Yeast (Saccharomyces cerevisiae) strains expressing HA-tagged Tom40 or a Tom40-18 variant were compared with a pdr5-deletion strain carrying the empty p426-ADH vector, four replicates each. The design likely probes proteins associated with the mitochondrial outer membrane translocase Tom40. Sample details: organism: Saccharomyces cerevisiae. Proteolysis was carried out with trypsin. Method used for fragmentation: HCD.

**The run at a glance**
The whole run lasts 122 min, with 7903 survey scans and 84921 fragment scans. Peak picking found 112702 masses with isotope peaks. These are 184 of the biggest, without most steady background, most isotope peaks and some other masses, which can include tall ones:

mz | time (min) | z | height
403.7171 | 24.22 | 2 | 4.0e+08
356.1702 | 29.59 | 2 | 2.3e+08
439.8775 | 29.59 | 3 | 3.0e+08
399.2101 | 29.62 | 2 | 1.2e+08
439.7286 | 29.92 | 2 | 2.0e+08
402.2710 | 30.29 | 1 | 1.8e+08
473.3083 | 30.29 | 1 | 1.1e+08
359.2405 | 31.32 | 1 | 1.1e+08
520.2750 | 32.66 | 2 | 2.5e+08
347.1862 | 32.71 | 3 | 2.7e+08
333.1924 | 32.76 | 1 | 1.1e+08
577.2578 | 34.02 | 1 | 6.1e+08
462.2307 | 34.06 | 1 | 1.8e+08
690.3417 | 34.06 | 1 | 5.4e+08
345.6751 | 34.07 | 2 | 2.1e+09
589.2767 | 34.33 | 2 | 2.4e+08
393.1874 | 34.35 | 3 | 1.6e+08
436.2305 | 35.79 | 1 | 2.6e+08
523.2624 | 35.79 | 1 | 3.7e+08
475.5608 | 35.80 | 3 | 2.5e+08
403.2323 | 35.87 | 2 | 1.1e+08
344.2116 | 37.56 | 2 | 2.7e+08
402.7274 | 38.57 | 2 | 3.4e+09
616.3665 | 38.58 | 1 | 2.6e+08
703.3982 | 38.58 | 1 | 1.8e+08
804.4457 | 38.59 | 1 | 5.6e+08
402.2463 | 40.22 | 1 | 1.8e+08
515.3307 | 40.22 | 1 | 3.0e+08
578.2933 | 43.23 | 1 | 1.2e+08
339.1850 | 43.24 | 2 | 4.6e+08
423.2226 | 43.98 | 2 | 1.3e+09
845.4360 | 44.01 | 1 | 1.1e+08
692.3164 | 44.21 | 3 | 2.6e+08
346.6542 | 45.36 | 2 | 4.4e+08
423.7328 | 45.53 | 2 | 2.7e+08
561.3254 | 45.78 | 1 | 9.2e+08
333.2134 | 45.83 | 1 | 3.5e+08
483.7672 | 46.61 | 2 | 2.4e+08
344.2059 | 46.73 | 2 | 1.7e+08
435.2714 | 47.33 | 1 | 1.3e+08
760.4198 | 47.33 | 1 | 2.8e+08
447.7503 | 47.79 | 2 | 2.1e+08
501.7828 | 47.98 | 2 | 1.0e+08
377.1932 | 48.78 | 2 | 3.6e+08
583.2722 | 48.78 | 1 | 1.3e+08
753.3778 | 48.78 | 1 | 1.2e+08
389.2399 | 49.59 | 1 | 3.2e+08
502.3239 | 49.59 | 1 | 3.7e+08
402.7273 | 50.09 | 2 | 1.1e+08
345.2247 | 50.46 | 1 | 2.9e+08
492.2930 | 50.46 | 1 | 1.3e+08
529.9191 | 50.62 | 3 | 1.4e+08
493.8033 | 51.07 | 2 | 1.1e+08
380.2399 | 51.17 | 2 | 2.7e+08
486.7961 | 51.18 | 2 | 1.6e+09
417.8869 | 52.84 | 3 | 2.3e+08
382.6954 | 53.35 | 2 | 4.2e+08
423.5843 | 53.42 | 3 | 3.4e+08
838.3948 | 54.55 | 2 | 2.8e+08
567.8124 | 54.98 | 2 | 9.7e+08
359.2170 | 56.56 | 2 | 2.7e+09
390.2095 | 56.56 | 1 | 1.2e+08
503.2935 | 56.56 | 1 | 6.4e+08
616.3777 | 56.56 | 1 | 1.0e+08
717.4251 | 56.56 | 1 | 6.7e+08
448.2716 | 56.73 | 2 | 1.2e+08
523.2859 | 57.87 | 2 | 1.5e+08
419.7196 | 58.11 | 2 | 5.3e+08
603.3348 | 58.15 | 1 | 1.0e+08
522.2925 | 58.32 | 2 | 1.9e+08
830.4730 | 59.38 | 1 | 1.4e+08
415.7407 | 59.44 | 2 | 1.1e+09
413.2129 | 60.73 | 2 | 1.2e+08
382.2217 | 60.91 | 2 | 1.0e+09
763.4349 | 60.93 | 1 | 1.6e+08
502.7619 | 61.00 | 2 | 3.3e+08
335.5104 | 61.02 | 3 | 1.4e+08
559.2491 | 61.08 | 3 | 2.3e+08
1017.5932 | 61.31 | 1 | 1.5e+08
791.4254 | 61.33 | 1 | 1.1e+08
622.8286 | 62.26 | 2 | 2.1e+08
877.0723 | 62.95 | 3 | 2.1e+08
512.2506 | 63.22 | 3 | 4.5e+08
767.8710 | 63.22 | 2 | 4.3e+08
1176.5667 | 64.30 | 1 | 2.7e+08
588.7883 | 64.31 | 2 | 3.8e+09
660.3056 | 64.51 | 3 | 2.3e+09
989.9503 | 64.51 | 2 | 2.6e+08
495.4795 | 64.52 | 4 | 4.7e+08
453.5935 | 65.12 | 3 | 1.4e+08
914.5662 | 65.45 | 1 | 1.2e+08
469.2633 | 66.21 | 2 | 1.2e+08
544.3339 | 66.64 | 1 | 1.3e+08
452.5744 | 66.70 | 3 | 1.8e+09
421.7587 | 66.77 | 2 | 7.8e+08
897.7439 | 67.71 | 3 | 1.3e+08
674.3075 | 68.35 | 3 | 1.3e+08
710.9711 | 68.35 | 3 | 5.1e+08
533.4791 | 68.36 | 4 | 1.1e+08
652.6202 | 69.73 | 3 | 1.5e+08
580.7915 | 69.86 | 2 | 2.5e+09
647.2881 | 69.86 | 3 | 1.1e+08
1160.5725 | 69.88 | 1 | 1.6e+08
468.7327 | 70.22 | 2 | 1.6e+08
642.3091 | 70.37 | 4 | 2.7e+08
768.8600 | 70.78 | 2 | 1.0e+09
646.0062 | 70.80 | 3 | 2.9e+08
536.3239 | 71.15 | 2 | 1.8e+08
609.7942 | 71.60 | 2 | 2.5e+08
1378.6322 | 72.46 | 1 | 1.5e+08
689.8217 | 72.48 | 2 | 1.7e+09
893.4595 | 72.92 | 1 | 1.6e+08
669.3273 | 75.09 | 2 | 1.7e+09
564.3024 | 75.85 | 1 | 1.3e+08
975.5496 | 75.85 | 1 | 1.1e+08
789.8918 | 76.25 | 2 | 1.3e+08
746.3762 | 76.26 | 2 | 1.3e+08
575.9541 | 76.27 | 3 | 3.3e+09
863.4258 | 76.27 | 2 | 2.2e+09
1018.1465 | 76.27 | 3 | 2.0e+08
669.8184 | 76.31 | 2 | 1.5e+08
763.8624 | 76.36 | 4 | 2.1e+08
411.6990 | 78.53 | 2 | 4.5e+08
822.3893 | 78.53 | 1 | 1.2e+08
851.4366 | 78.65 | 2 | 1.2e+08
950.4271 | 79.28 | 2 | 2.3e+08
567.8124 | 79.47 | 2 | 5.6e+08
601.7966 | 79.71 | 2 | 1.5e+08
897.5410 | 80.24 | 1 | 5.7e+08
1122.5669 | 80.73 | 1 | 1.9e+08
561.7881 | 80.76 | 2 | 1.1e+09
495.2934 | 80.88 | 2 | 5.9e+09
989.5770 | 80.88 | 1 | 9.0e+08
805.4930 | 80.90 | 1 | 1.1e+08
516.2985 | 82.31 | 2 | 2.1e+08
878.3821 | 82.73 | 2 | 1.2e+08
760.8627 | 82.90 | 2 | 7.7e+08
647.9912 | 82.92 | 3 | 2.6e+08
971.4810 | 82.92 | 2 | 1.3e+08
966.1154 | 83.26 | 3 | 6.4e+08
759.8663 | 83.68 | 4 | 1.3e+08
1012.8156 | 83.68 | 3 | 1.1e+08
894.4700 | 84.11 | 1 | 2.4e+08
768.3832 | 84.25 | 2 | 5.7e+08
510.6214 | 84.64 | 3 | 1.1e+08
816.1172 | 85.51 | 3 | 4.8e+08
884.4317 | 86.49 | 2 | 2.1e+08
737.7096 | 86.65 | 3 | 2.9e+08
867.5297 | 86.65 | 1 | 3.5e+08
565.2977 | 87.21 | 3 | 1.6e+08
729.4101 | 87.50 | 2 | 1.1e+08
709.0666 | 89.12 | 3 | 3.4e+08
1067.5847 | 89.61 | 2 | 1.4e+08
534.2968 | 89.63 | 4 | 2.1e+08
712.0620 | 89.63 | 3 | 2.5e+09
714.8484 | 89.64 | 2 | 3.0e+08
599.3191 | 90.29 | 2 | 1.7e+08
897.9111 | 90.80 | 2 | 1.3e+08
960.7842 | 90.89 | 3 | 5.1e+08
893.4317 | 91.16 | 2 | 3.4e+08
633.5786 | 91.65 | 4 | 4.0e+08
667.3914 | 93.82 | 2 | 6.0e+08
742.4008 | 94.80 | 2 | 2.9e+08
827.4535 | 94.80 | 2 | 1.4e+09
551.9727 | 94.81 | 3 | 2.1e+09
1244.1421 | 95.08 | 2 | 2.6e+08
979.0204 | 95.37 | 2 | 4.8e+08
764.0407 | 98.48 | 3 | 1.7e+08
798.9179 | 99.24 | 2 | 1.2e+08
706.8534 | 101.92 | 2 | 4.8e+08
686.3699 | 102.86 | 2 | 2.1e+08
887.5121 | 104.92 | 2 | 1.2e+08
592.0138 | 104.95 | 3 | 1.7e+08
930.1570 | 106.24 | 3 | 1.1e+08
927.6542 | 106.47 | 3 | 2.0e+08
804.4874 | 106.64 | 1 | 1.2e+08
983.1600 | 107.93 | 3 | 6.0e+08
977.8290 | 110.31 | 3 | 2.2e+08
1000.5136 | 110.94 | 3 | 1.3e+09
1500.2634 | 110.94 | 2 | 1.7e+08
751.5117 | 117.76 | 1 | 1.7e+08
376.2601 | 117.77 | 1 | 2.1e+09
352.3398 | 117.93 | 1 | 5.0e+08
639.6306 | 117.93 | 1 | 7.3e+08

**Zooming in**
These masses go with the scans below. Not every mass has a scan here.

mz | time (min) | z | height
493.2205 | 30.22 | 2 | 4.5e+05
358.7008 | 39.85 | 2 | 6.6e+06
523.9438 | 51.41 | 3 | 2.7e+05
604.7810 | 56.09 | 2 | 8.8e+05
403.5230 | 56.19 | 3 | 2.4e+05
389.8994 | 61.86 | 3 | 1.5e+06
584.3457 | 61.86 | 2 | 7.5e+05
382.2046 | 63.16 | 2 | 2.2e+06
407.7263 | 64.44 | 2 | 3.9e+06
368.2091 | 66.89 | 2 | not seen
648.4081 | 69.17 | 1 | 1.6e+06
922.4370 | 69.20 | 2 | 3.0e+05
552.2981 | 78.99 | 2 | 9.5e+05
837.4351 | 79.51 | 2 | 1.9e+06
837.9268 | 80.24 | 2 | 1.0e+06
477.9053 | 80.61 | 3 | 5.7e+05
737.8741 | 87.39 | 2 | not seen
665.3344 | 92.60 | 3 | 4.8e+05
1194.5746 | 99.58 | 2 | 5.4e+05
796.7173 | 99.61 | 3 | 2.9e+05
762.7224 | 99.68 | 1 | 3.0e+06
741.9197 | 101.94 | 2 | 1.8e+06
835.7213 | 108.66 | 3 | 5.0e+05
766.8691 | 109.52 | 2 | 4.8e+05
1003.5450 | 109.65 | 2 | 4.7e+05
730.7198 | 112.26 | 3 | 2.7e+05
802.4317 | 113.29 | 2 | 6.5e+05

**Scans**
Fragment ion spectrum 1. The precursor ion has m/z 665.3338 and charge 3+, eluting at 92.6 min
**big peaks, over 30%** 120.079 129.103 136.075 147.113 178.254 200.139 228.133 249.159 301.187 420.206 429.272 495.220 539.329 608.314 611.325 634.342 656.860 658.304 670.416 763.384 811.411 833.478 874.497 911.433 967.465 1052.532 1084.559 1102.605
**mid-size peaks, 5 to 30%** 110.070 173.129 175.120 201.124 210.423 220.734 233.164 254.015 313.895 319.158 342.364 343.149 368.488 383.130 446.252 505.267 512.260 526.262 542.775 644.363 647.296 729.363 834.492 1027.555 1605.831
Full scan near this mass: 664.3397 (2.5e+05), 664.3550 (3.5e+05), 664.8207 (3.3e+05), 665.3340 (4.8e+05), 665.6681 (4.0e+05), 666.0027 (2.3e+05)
Matches:
* VQFHVLSDTGFETLTGDK [firm]
Fragment ions:
imm(H)	110.070
imm(F)	120.079
y1-H2O	129.103
y1	147.113
a2	200.139
b2	228.133
y3	319.158
y4	420.206
b9-H2O++	505.267
b4	512.260
b10++	542.775
b5	611.325
y6	634.342
y7	763.384
y9	967.465
b10	1084.559

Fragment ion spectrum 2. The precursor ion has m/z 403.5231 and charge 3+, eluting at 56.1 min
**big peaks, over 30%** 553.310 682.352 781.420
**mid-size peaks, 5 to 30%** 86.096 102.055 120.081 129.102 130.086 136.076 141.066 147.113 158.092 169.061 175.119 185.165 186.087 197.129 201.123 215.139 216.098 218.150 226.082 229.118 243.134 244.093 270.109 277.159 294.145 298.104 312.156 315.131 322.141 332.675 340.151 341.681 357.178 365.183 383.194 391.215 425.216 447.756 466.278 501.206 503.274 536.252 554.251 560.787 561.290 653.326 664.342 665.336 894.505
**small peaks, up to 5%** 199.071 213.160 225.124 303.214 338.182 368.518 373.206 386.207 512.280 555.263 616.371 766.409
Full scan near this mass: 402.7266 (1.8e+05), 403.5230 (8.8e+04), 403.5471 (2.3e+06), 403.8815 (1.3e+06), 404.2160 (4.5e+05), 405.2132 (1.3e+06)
Matches:
* DRDNFDEVAK [good]
Fragment ions:
imm(E)	102.055
imm(F)	120.081
y1-H2O	129.102
y1-NH3	130.086
y1	147.113
y2-NH3	201.123
y2	218.150
y9+++	365.183
b4	501.206
y5	561.290

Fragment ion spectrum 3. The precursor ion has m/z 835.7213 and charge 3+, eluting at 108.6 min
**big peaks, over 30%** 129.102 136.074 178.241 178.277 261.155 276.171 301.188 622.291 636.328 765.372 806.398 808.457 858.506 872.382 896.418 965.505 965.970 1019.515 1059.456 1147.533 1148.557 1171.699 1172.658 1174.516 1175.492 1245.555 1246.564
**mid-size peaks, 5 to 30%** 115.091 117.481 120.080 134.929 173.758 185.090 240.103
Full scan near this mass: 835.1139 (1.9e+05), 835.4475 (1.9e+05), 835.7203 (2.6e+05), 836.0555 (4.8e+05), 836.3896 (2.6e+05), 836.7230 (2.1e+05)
Matches:
* FKSPDESVEQLADYMEEFVNK [good]
Fragment ions:
imm(F)	120.080
y1-H2O	129.102
imm(Y)	136.074
y2	261.155
b2	276.171
b11-NH3++	622.291
y5	636.328
y6	765.372
y7	896.418
b10	1147.533
y9	1174.516
y10	1245.555
y10 isotope	1246.564

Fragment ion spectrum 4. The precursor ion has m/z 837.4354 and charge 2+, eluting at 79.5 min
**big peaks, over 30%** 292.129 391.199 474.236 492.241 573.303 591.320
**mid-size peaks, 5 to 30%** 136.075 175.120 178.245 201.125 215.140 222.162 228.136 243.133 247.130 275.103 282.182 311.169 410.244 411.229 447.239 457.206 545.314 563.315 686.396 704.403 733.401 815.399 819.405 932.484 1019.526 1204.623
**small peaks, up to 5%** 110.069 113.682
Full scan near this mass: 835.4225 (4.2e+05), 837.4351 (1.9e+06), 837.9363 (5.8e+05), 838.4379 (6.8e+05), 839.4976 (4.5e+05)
Matches:
* ELLNGQSAQGIITC[+71.0371]R [good]
Fragment ions:
y1	175.120
a2	215.140
b2	243.133
y6	733.401
y8	932.484
y9	1019.526
y11	1204.623

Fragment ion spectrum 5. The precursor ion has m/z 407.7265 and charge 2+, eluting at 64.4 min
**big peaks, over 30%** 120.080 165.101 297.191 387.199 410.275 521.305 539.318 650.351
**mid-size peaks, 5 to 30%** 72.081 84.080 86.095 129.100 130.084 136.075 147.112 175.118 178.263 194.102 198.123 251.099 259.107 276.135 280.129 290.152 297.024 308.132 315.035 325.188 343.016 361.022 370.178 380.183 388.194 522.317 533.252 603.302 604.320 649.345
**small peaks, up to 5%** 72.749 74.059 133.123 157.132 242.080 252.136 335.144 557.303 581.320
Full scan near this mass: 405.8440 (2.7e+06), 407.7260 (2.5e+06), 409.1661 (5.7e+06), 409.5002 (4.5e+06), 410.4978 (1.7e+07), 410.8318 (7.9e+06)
Matches: none found

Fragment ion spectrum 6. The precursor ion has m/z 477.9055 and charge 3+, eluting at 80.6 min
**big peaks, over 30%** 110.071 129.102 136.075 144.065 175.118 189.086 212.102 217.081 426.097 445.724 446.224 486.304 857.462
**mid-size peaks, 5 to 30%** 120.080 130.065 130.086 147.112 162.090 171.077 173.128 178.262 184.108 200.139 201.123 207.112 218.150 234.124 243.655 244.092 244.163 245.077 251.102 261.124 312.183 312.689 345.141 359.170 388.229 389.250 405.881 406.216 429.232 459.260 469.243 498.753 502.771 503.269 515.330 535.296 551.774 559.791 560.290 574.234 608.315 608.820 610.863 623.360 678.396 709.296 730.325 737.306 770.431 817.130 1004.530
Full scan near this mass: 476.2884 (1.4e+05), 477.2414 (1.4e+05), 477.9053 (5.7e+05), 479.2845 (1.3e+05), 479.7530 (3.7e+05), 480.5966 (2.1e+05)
Matches:
* DTPNFSFHPTIR [firm]
Fragment ions:
imm(H)	110.071
imm(F)	120.080
y1	175.118
a2	189.086
b2	217.081
y4++	243.655
y5++	312.183
int(PNF)	359.170
y3	389.250
y10+++	405.881
y10+++ isotope	406.216
y7++	429.232
y4	486.304
y8++	502.771
y8++ isotope	503.269
y9++	559.791
y9++ isotope	560.290
y10++	608.315
y10++ isotope	608.820
y5	623.360
int(PNFSFH)	730.325
y6	770.431
y7	857.462
y8	1004.530

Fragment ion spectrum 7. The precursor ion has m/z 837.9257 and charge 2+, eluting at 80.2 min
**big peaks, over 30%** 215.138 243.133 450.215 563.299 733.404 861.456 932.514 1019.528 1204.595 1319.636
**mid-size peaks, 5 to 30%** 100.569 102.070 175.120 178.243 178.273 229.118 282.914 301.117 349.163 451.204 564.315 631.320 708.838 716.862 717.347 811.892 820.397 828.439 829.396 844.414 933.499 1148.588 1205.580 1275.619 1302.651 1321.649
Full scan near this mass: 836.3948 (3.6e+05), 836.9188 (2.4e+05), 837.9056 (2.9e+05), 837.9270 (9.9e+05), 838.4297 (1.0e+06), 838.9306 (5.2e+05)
Relative to scan 4, this peptide measures about 0.98 Da heavier. Recurring here: scan 4's b2, y1, y6 and y9.
Matches:
* ELLN[+0.9840]GQSAQGIITC[+71.0371]R [fair]
* ELLNGQ[+0.9840]SAQGIITC[+71.0371]R [speculative]
These differ only in where the modification sits.
Fragment ions, assuming the first:
y1	175.120
a2	215.138
int(LN[+0.9840])	229.118
b2	243.133
y2	349.163
y3	450.215
y4	563.299
y13++	716.862
y6	733.404
y7	861.456
y8	932.514
y9	1019.528
y11	1204.595
y12	1319.636

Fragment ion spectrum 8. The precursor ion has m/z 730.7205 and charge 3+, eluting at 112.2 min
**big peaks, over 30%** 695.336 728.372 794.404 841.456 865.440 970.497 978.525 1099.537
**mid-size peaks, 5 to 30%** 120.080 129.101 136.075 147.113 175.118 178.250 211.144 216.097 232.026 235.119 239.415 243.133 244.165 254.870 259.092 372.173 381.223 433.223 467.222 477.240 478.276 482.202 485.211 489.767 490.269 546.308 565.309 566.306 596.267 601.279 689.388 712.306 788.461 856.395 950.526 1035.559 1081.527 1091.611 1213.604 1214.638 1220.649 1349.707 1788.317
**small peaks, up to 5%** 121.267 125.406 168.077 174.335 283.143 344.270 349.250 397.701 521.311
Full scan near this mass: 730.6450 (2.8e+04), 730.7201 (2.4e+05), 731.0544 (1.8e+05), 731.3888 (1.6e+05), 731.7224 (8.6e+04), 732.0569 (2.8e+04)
Matches:
* (ac)-SSIHEVVALIEELYSPHPK [firm]
Fragment ions:
y1-H2O	129.101
imm(Y)	136.075
y1	147.113
int(PH)	235.119
int(IE)	243.133
y2	244.165
int(EE)	259.092
y3	381.223
b7++	397.701
b8++	433.223
b4	467.222
y8-NH3++	477.240
y4	478.276
int(YSPH)	485.211
b9++	489.767
b9++ isotope	490.269
b10++	546.308
y5	565.309
b5	596.267
b6	695.336
y6	728.372
b7	794.404
y7	841.456
b8	865.440
a9	950.526
y8	970.497
b9	978.525
y9-H2O	1081.527
b10	1091.611
y9	1099.537
b11	1220.649
b12	1349.707

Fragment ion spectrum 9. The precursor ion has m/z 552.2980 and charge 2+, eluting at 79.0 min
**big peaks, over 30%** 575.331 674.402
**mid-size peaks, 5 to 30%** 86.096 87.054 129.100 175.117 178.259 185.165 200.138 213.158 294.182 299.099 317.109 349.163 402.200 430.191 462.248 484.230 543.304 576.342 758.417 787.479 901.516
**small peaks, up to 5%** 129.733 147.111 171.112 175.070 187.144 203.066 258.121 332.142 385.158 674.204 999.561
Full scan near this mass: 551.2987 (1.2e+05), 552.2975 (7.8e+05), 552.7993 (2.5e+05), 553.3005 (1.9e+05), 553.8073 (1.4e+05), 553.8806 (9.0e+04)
Matches:
* DSNIVILC[+71.0371]R [good]
Fragment ions:
imm(L/I)	86.096
imm(N)	87.054
a2	175.070
y1	175.117
int(IV-CO)	185.165
b2	203.066
int(IV)	213.158
b3-H2O	299.099
b3	317.109
y2-NH3	332.142
y2	349.163
b4	430.191
y3	462.248
y4	575.331
y5	674.402
y6	787.479
y7	901.516

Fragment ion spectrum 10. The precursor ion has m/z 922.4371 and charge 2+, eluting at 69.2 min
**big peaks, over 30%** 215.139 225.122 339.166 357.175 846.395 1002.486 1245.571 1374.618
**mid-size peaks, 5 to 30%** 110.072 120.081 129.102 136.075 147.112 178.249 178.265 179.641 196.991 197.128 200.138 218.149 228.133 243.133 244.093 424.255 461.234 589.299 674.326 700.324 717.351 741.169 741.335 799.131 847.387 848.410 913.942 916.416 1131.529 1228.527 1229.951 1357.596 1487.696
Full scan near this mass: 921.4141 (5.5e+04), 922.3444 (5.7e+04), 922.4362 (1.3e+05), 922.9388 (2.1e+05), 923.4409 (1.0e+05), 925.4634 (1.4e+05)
Matches:
* ELNLENEGVEQQDQAK [firm]
Fragment ions:
y1-H2O	129.102
y1	147.112
y2-H2O	200.138
a2	215.139
y2	218.149
b2-H2O	225.122
int(LN)	228.133
b2	243.133
int(EN)	244.093
b3-H2O	339.166
b3	357.175
y4	461.234
y5	589.299
y6-NH3	700.324
y6	717.351
y7	846.395
y9	1002.486
y10	1131.529
y11	1245.571
y12-NH3	1357.596
y12	1374.618
y13	1487.696

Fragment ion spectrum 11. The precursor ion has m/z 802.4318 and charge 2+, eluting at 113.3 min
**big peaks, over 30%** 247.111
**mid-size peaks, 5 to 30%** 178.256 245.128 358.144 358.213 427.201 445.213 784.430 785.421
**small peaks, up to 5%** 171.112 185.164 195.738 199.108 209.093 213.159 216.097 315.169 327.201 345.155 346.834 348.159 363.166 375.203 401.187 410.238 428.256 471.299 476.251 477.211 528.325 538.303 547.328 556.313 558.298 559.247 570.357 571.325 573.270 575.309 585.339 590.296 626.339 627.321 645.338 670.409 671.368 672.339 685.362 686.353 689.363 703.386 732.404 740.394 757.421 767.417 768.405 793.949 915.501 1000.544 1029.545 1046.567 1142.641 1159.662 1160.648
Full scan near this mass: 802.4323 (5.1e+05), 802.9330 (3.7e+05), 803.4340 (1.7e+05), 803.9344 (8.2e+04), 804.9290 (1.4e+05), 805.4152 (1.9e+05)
Matches:
* LVNTFNLPFLPTPM [firm]
Fragment ions:
int(PT-CO)	171.112
a2	185.164
int(PT)	199.108
b2	213.159
int(NT)	216.097
int(PF)	245.128
y2	247.111
int(VNT)	315.169
b3	327.201
int(NTF-H2O)	345.155
y3	348.159
int(LPF)	358.213
int(NTF)	363.166
int(FNL)	375.203
b4-H2O	410.238
y4-H2O	427.201
b4	428.256
y4	445.213
int(LPFL)	471.299
int(TFNL)	476.251
int(NTFN)	477.211
a5	547.328
int(PFLPT)	556.313
y5	558.298
b5	575.309
b6-NH3	672.339
b6	689.363
b7-H2O	784.430
b7-NH3	785.421
y8	915.501
y9	1029.545
b9	1046.567
b10-NH3	1142.641
b10	1159.662

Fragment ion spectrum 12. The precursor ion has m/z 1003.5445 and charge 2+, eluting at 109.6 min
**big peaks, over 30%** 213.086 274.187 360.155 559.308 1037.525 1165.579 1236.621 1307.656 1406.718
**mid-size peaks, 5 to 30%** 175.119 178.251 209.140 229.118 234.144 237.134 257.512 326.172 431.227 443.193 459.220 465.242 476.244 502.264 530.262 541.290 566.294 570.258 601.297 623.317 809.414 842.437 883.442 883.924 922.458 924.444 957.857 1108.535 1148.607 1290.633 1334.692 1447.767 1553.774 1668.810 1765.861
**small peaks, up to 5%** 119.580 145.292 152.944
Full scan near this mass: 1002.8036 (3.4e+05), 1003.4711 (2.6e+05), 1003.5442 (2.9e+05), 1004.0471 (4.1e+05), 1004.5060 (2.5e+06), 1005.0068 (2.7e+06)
Matches:
* HVDLTIQDLLDAIPDISK [good]
Fragment ions:
a2	209.140
y2	234.144
b2	237.134
b4	465.242
y5-H2O	541.290
y5	559.308
b5	566.294
b11-H2O++	623.317
b8	922.458
b12	1334.692
b13	1447.767

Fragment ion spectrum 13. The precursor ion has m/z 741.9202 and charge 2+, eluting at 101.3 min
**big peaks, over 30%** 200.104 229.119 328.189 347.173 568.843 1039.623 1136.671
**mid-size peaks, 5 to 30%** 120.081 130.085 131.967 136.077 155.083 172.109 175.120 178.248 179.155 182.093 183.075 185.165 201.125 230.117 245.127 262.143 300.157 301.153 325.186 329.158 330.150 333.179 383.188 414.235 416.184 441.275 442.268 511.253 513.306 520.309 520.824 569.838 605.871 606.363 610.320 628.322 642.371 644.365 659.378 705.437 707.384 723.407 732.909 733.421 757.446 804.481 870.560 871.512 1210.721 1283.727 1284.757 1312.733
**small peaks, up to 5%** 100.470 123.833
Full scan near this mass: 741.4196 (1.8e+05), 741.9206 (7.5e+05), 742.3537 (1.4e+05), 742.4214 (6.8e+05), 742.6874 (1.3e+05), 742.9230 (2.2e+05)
Matches:
* QAFPPAIVNLVADK [firm]
Fragment ions:
imm(F)	120.081
y1-NH3	130.085
a2	172.109
b2-H2O	182.093
b2-NH3	183.075
b2	200.104
y2	262.143
b3-H2O	329.158
b3-NH3	330.150
y3	333.179
b3	347.173
y4-H2O	414.235
y10++	520.309
y11++	568.843
y12++	642.371
y6	659.378
b7-H2O	707.384
precursor-H2O++	732.909
precursor-NH3++	733.421
y8	871.512
y10	1039.623
y11	1136.671
y12	1283.727

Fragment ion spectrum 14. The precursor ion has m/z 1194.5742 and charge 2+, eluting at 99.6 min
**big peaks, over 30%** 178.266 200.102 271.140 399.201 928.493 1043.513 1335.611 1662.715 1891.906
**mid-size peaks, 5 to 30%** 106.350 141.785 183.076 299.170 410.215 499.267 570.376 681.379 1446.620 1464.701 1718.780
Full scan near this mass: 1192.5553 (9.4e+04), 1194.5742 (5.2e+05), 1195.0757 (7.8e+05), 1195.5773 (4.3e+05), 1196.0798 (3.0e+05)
Matches:
* AQAQVEVAQQEYDYYNDLLK [good]
Fragment ions:
b2-NH3	183.076
b2	200.102
b3	271.140
int(AQV)	299.170
b4	399.201
y7	928.493
y8	1043.513
y10	1335.611
y11-NH3	1446.620

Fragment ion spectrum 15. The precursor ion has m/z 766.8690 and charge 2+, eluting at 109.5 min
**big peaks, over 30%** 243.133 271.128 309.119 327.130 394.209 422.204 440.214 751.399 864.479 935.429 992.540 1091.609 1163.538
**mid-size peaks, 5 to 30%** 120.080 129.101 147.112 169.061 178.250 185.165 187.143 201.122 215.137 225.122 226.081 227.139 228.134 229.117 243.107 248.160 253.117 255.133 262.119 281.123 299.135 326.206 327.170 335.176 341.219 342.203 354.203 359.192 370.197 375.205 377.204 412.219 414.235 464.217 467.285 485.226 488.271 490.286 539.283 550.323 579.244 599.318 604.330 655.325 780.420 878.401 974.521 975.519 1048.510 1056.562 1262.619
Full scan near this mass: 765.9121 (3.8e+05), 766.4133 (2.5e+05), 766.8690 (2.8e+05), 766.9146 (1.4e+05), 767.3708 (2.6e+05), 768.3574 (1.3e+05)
Matches:
* (ac)-DLVDLGIWDEGMK [fair]
Fragment ions:
y1-H2O	129.101
y1	147.112
a2	243.133
b2-H2O	253.117
b2	271.128
y3	335.176
a3	342.203
b3	370.197
y4	464.217
b4	485.226
y5	579.244
b6	655.325
y7	878.401
y8	935.429
y9	1048.510
y10	1163.538
y11	1262.619

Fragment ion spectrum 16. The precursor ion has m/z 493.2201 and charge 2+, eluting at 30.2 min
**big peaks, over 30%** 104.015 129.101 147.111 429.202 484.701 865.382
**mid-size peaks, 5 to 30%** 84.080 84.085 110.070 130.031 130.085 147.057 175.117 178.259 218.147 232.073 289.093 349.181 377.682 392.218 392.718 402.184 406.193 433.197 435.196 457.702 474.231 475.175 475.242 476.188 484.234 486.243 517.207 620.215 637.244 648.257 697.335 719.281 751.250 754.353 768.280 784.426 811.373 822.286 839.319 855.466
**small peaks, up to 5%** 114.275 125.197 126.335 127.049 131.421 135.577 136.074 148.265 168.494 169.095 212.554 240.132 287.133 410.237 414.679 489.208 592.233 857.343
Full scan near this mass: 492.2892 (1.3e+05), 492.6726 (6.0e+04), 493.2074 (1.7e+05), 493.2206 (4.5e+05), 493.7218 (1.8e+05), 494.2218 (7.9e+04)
Matches:
* C[+71.0371]GGPNHMAK [good]
Fragment ions:
imm(K-NH3)	84.080
imm(H)	110.070
y1-H2O	129.101
y1-NH3	130.085
a1	147.057
y1	147.111
y2	218.147
b2	232.073
b3	289.093
y3	349.181
y7++	377.682
y8++	406.193
precursor-NH3++	484.701
y4	486.243
b6-NH3	620.215
b6	637.244
y6	697.335
b7-NH3	751.250
y7	754.353
b7	768.280
y8	811.373
b8-NH3	822.286
b8	839.319

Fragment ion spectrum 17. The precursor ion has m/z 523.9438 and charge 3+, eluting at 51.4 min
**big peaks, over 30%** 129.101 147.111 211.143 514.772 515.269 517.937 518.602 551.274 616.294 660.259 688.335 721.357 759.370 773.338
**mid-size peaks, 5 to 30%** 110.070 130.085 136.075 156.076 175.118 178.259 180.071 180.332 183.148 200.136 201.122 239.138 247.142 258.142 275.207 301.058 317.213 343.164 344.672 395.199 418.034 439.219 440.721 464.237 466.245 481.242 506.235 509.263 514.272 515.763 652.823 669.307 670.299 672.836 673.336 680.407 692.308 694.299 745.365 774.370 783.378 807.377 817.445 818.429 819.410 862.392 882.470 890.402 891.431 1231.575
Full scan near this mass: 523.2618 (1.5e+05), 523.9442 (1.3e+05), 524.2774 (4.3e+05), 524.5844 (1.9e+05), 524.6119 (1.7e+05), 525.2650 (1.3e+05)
Matches:
* KPIGGNIMAHSSTTR [firm]
Fragment ions:
imm(H)	110.070
y1	175.118
y6++	344.672
y4	464.237
y14+++	481.242
precursor-H2O+++	517.937
y5	551.274
y12++	616.294
y13++	672.836
y13++ isotope	673.336
b7	680.407
y6	688.335
y14++	721.357
y7	759.370
b9	882.470
y8	890.402
y12	1231.575

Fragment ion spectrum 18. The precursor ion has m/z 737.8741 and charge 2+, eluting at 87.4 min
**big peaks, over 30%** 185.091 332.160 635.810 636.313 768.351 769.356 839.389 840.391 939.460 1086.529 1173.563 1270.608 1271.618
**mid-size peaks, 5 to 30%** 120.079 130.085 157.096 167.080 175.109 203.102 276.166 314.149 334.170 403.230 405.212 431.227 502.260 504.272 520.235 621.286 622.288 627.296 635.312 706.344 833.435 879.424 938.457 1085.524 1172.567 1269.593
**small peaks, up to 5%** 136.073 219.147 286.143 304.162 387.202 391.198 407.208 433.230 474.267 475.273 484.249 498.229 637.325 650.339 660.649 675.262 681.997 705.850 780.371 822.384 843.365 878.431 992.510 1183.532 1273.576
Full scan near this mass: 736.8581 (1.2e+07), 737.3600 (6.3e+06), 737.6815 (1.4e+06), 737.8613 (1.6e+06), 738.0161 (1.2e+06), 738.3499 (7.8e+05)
Matches:
* IGDENLTDIIN(deam)TR [speculative]
Fragment ions:
y2	276.166
b3	286.143
y3	391.198
y4	504.272
y7	833.435
y10-NH3	1172.567

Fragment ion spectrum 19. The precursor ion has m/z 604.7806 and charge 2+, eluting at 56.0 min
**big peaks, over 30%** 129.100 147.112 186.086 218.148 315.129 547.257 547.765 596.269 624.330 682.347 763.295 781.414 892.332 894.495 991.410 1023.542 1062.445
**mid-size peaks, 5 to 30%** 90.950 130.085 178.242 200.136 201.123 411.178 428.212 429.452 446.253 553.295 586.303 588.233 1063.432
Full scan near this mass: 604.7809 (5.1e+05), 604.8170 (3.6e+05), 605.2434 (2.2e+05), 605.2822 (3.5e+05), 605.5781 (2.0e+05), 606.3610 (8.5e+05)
Matches:
* DRDNFDEVAK [firm]
Fragment ions:
y1-H2O	129.100
y1-NH3	130.085
y1	147.112
y2-H2O	200.136
y2-NH3	201.123
y2	218.148
y4	446.253
y9++	547.257
precursor-NH3++	596.269
b6	763.295
b7	892.332
b8	991.410
b9	1062.445

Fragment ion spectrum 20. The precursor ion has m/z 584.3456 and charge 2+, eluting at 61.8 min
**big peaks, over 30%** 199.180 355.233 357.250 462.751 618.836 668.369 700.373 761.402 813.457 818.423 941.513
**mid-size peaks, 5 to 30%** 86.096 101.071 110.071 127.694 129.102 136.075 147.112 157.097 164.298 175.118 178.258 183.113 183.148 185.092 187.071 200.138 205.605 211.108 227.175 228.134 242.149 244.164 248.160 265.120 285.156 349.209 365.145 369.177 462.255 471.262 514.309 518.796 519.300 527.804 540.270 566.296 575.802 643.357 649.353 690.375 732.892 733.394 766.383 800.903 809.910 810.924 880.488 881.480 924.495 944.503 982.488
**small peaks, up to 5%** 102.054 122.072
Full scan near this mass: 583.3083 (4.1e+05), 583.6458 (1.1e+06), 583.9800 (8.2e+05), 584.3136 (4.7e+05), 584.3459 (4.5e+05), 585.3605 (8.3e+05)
Matches:
* LLQLGENRPK [firm]
Fragment ions:
imm(L/I)	86.096
imm(Q)	101.071
imm(E)	102.054
y1-H2O	129.102
y1	147.112
a2	199.180
b2	227.175
y2	244.164
b3	355.233
y8-H2O++	462.255
y8-NH3++	462.751
y8++	471.262
y4	514.309
y9-H2O++	518.796
y9-H2O++ isotope	519.300
y9++	527.804
y5	643.357
y6	700.373
y7	813.457
y8-NH3	924.495
y8	941.513

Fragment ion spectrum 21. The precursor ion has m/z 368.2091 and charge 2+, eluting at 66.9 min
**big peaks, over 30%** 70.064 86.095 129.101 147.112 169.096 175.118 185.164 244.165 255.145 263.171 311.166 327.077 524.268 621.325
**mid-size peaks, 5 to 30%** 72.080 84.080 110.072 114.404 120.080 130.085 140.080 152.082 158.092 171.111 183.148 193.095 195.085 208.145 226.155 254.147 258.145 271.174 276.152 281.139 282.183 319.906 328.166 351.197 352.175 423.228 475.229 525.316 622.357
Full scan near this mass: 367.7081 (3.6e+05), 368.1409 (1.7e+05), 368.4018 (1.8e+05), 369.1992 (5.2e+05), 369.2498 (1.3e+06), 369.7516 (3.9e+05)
Matches: no reliable match

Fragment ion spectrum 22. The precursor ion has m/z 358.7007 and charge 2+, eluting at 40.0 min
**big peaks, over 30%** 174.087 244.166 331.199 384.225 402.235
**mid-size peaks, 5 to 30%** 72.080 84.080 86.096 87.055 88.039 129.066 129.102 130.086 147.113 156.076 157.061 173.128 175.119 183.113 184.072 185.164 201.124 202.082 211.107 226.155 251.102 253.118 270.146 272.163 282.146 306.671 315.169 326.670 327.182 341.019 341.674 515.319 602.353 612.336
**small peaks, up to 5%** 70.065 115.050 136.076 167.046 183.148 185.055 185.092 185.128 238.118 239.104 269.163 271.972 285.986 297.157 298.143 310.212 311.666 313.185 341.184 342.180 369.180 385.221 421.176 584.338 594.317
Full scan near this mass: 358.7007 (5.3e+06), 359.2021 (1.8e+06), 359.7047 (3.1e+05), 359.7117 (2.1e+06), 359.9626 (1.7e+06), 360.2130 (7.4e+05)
Matches:
* NSLASPK [firm]
Fragment ions:
imm(P)	70.065
imm(K-NH3)	84.080
imm(L/I)	86.096
a1	87.055
y1-H2O	129.102
y1-NH3	130.086
y1	147.113
int(SL-CO)	173.128
a2	174.087
int(SL-H2O)	183.113
b2-H2O	184.072
b2-NH3	185.055
int(SP)	185.092
int(LA)	185.128
int(SL)	201.124
b2	202.082
y2-H2O	226.155
y2	244.166
b3-H2O	297.157
b3-NH3	298.143
y3-H2O	313.185
b3	315.169
y3	331.199
b4-NH3	369.180
y4-H2O	384.225
y4	402.235
y5	515.319
y6-H2O	584.338
y6	602.353

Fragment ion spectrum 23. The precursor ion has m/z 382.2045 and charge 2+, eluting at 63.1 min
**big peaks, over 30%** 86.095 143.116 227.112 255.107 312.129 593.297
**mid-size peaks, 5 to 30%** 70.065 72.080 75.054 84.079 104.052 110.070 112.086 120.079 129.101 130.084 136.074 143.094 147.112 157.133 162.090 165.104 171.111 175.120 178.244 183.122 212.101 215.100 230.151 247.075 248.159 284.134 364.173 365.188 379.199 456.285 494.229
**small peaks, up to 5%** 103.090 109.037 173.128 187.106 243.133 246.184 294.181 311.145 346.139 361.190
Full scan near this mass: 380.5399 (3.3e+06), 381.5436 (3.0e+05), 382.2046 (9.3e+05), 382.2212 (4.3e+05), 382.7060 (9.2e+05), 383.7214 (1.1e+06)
Matches:
* GIVDMTK [good]
Fragment ions:
imm(V)	72.080
imm(K-NH3)	84.079
imm(L/I)	86.095
imm(M)	104.052
y1-H2O	129.101
y1-NH3	130.084
a2	143.116
y1	147.112
b2	171.111
int(VD-CO)	187.106
int(VD)	215.100
y2-H2O	230.151
int(DM)	247.075
y2	248.159
int(VDM)	346.139
y3-H2O	361.190
y3	379.199
y4	494.229
y5	593.297

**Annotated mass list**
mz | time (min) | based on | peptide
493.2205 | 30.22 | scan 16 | C[+71.0371]GGPNHMAK
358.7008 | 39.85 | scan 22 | NSLASPK
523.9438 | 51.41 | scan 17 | KPIGGNIMAHSSTTR
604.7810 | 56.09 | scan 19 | DRDNFDEVAK
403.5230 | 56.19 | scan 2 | DRDNFDEVAK
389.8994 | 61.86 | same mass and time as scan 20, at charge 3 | LLQLGENRPK
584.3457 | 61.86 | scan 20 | LLQLGENRPK
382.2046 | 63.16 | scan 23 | GIVDMTK
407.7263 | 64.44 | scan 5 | unassigned
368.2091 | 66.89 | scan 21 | unassigned
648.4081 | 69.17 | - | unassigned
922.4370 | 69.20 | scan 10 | ELNLENEGVEQQDQAK
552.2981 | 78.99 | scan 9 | DSNIVILC[+71.0371]R
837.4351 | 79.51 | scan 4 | ELLNGQSAQGIITC[+71.0371]R
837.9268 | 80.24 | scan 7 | ELLN[+0.9840]GQSAQGIITC[+71.0371]R (site uncertain)
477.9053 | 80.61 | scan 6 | DTPNFSFHPTIR
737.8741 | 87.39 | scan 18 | IGDENLTDIIN(deam)TR (only a guess)
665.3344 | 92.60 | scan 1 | VQFHVLSDTGFETLTGDK
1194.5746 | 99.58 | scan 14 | AQAQVEVAQQEYDYYNDLLK
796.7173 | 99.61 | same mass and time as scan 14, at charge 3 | AQAQVEVAQQEYDYYNDLLK
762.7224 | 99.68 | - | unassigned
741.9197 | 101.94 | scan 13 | QAFPPAIVNLVADK
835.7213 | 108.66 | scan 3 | FKSPDESVEQLADYMEEFVNK
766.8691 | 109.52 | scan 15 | (ac)-DLVDLGIWDEGMK (uncertain)
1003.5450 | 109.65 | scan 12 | HVDLTIQDLLDAIPDISK
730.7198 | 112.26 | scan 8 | (ac)-SSIHEVVALIEELYSPHPK
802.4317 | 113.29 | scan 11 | LVNTFNLPFLPTPM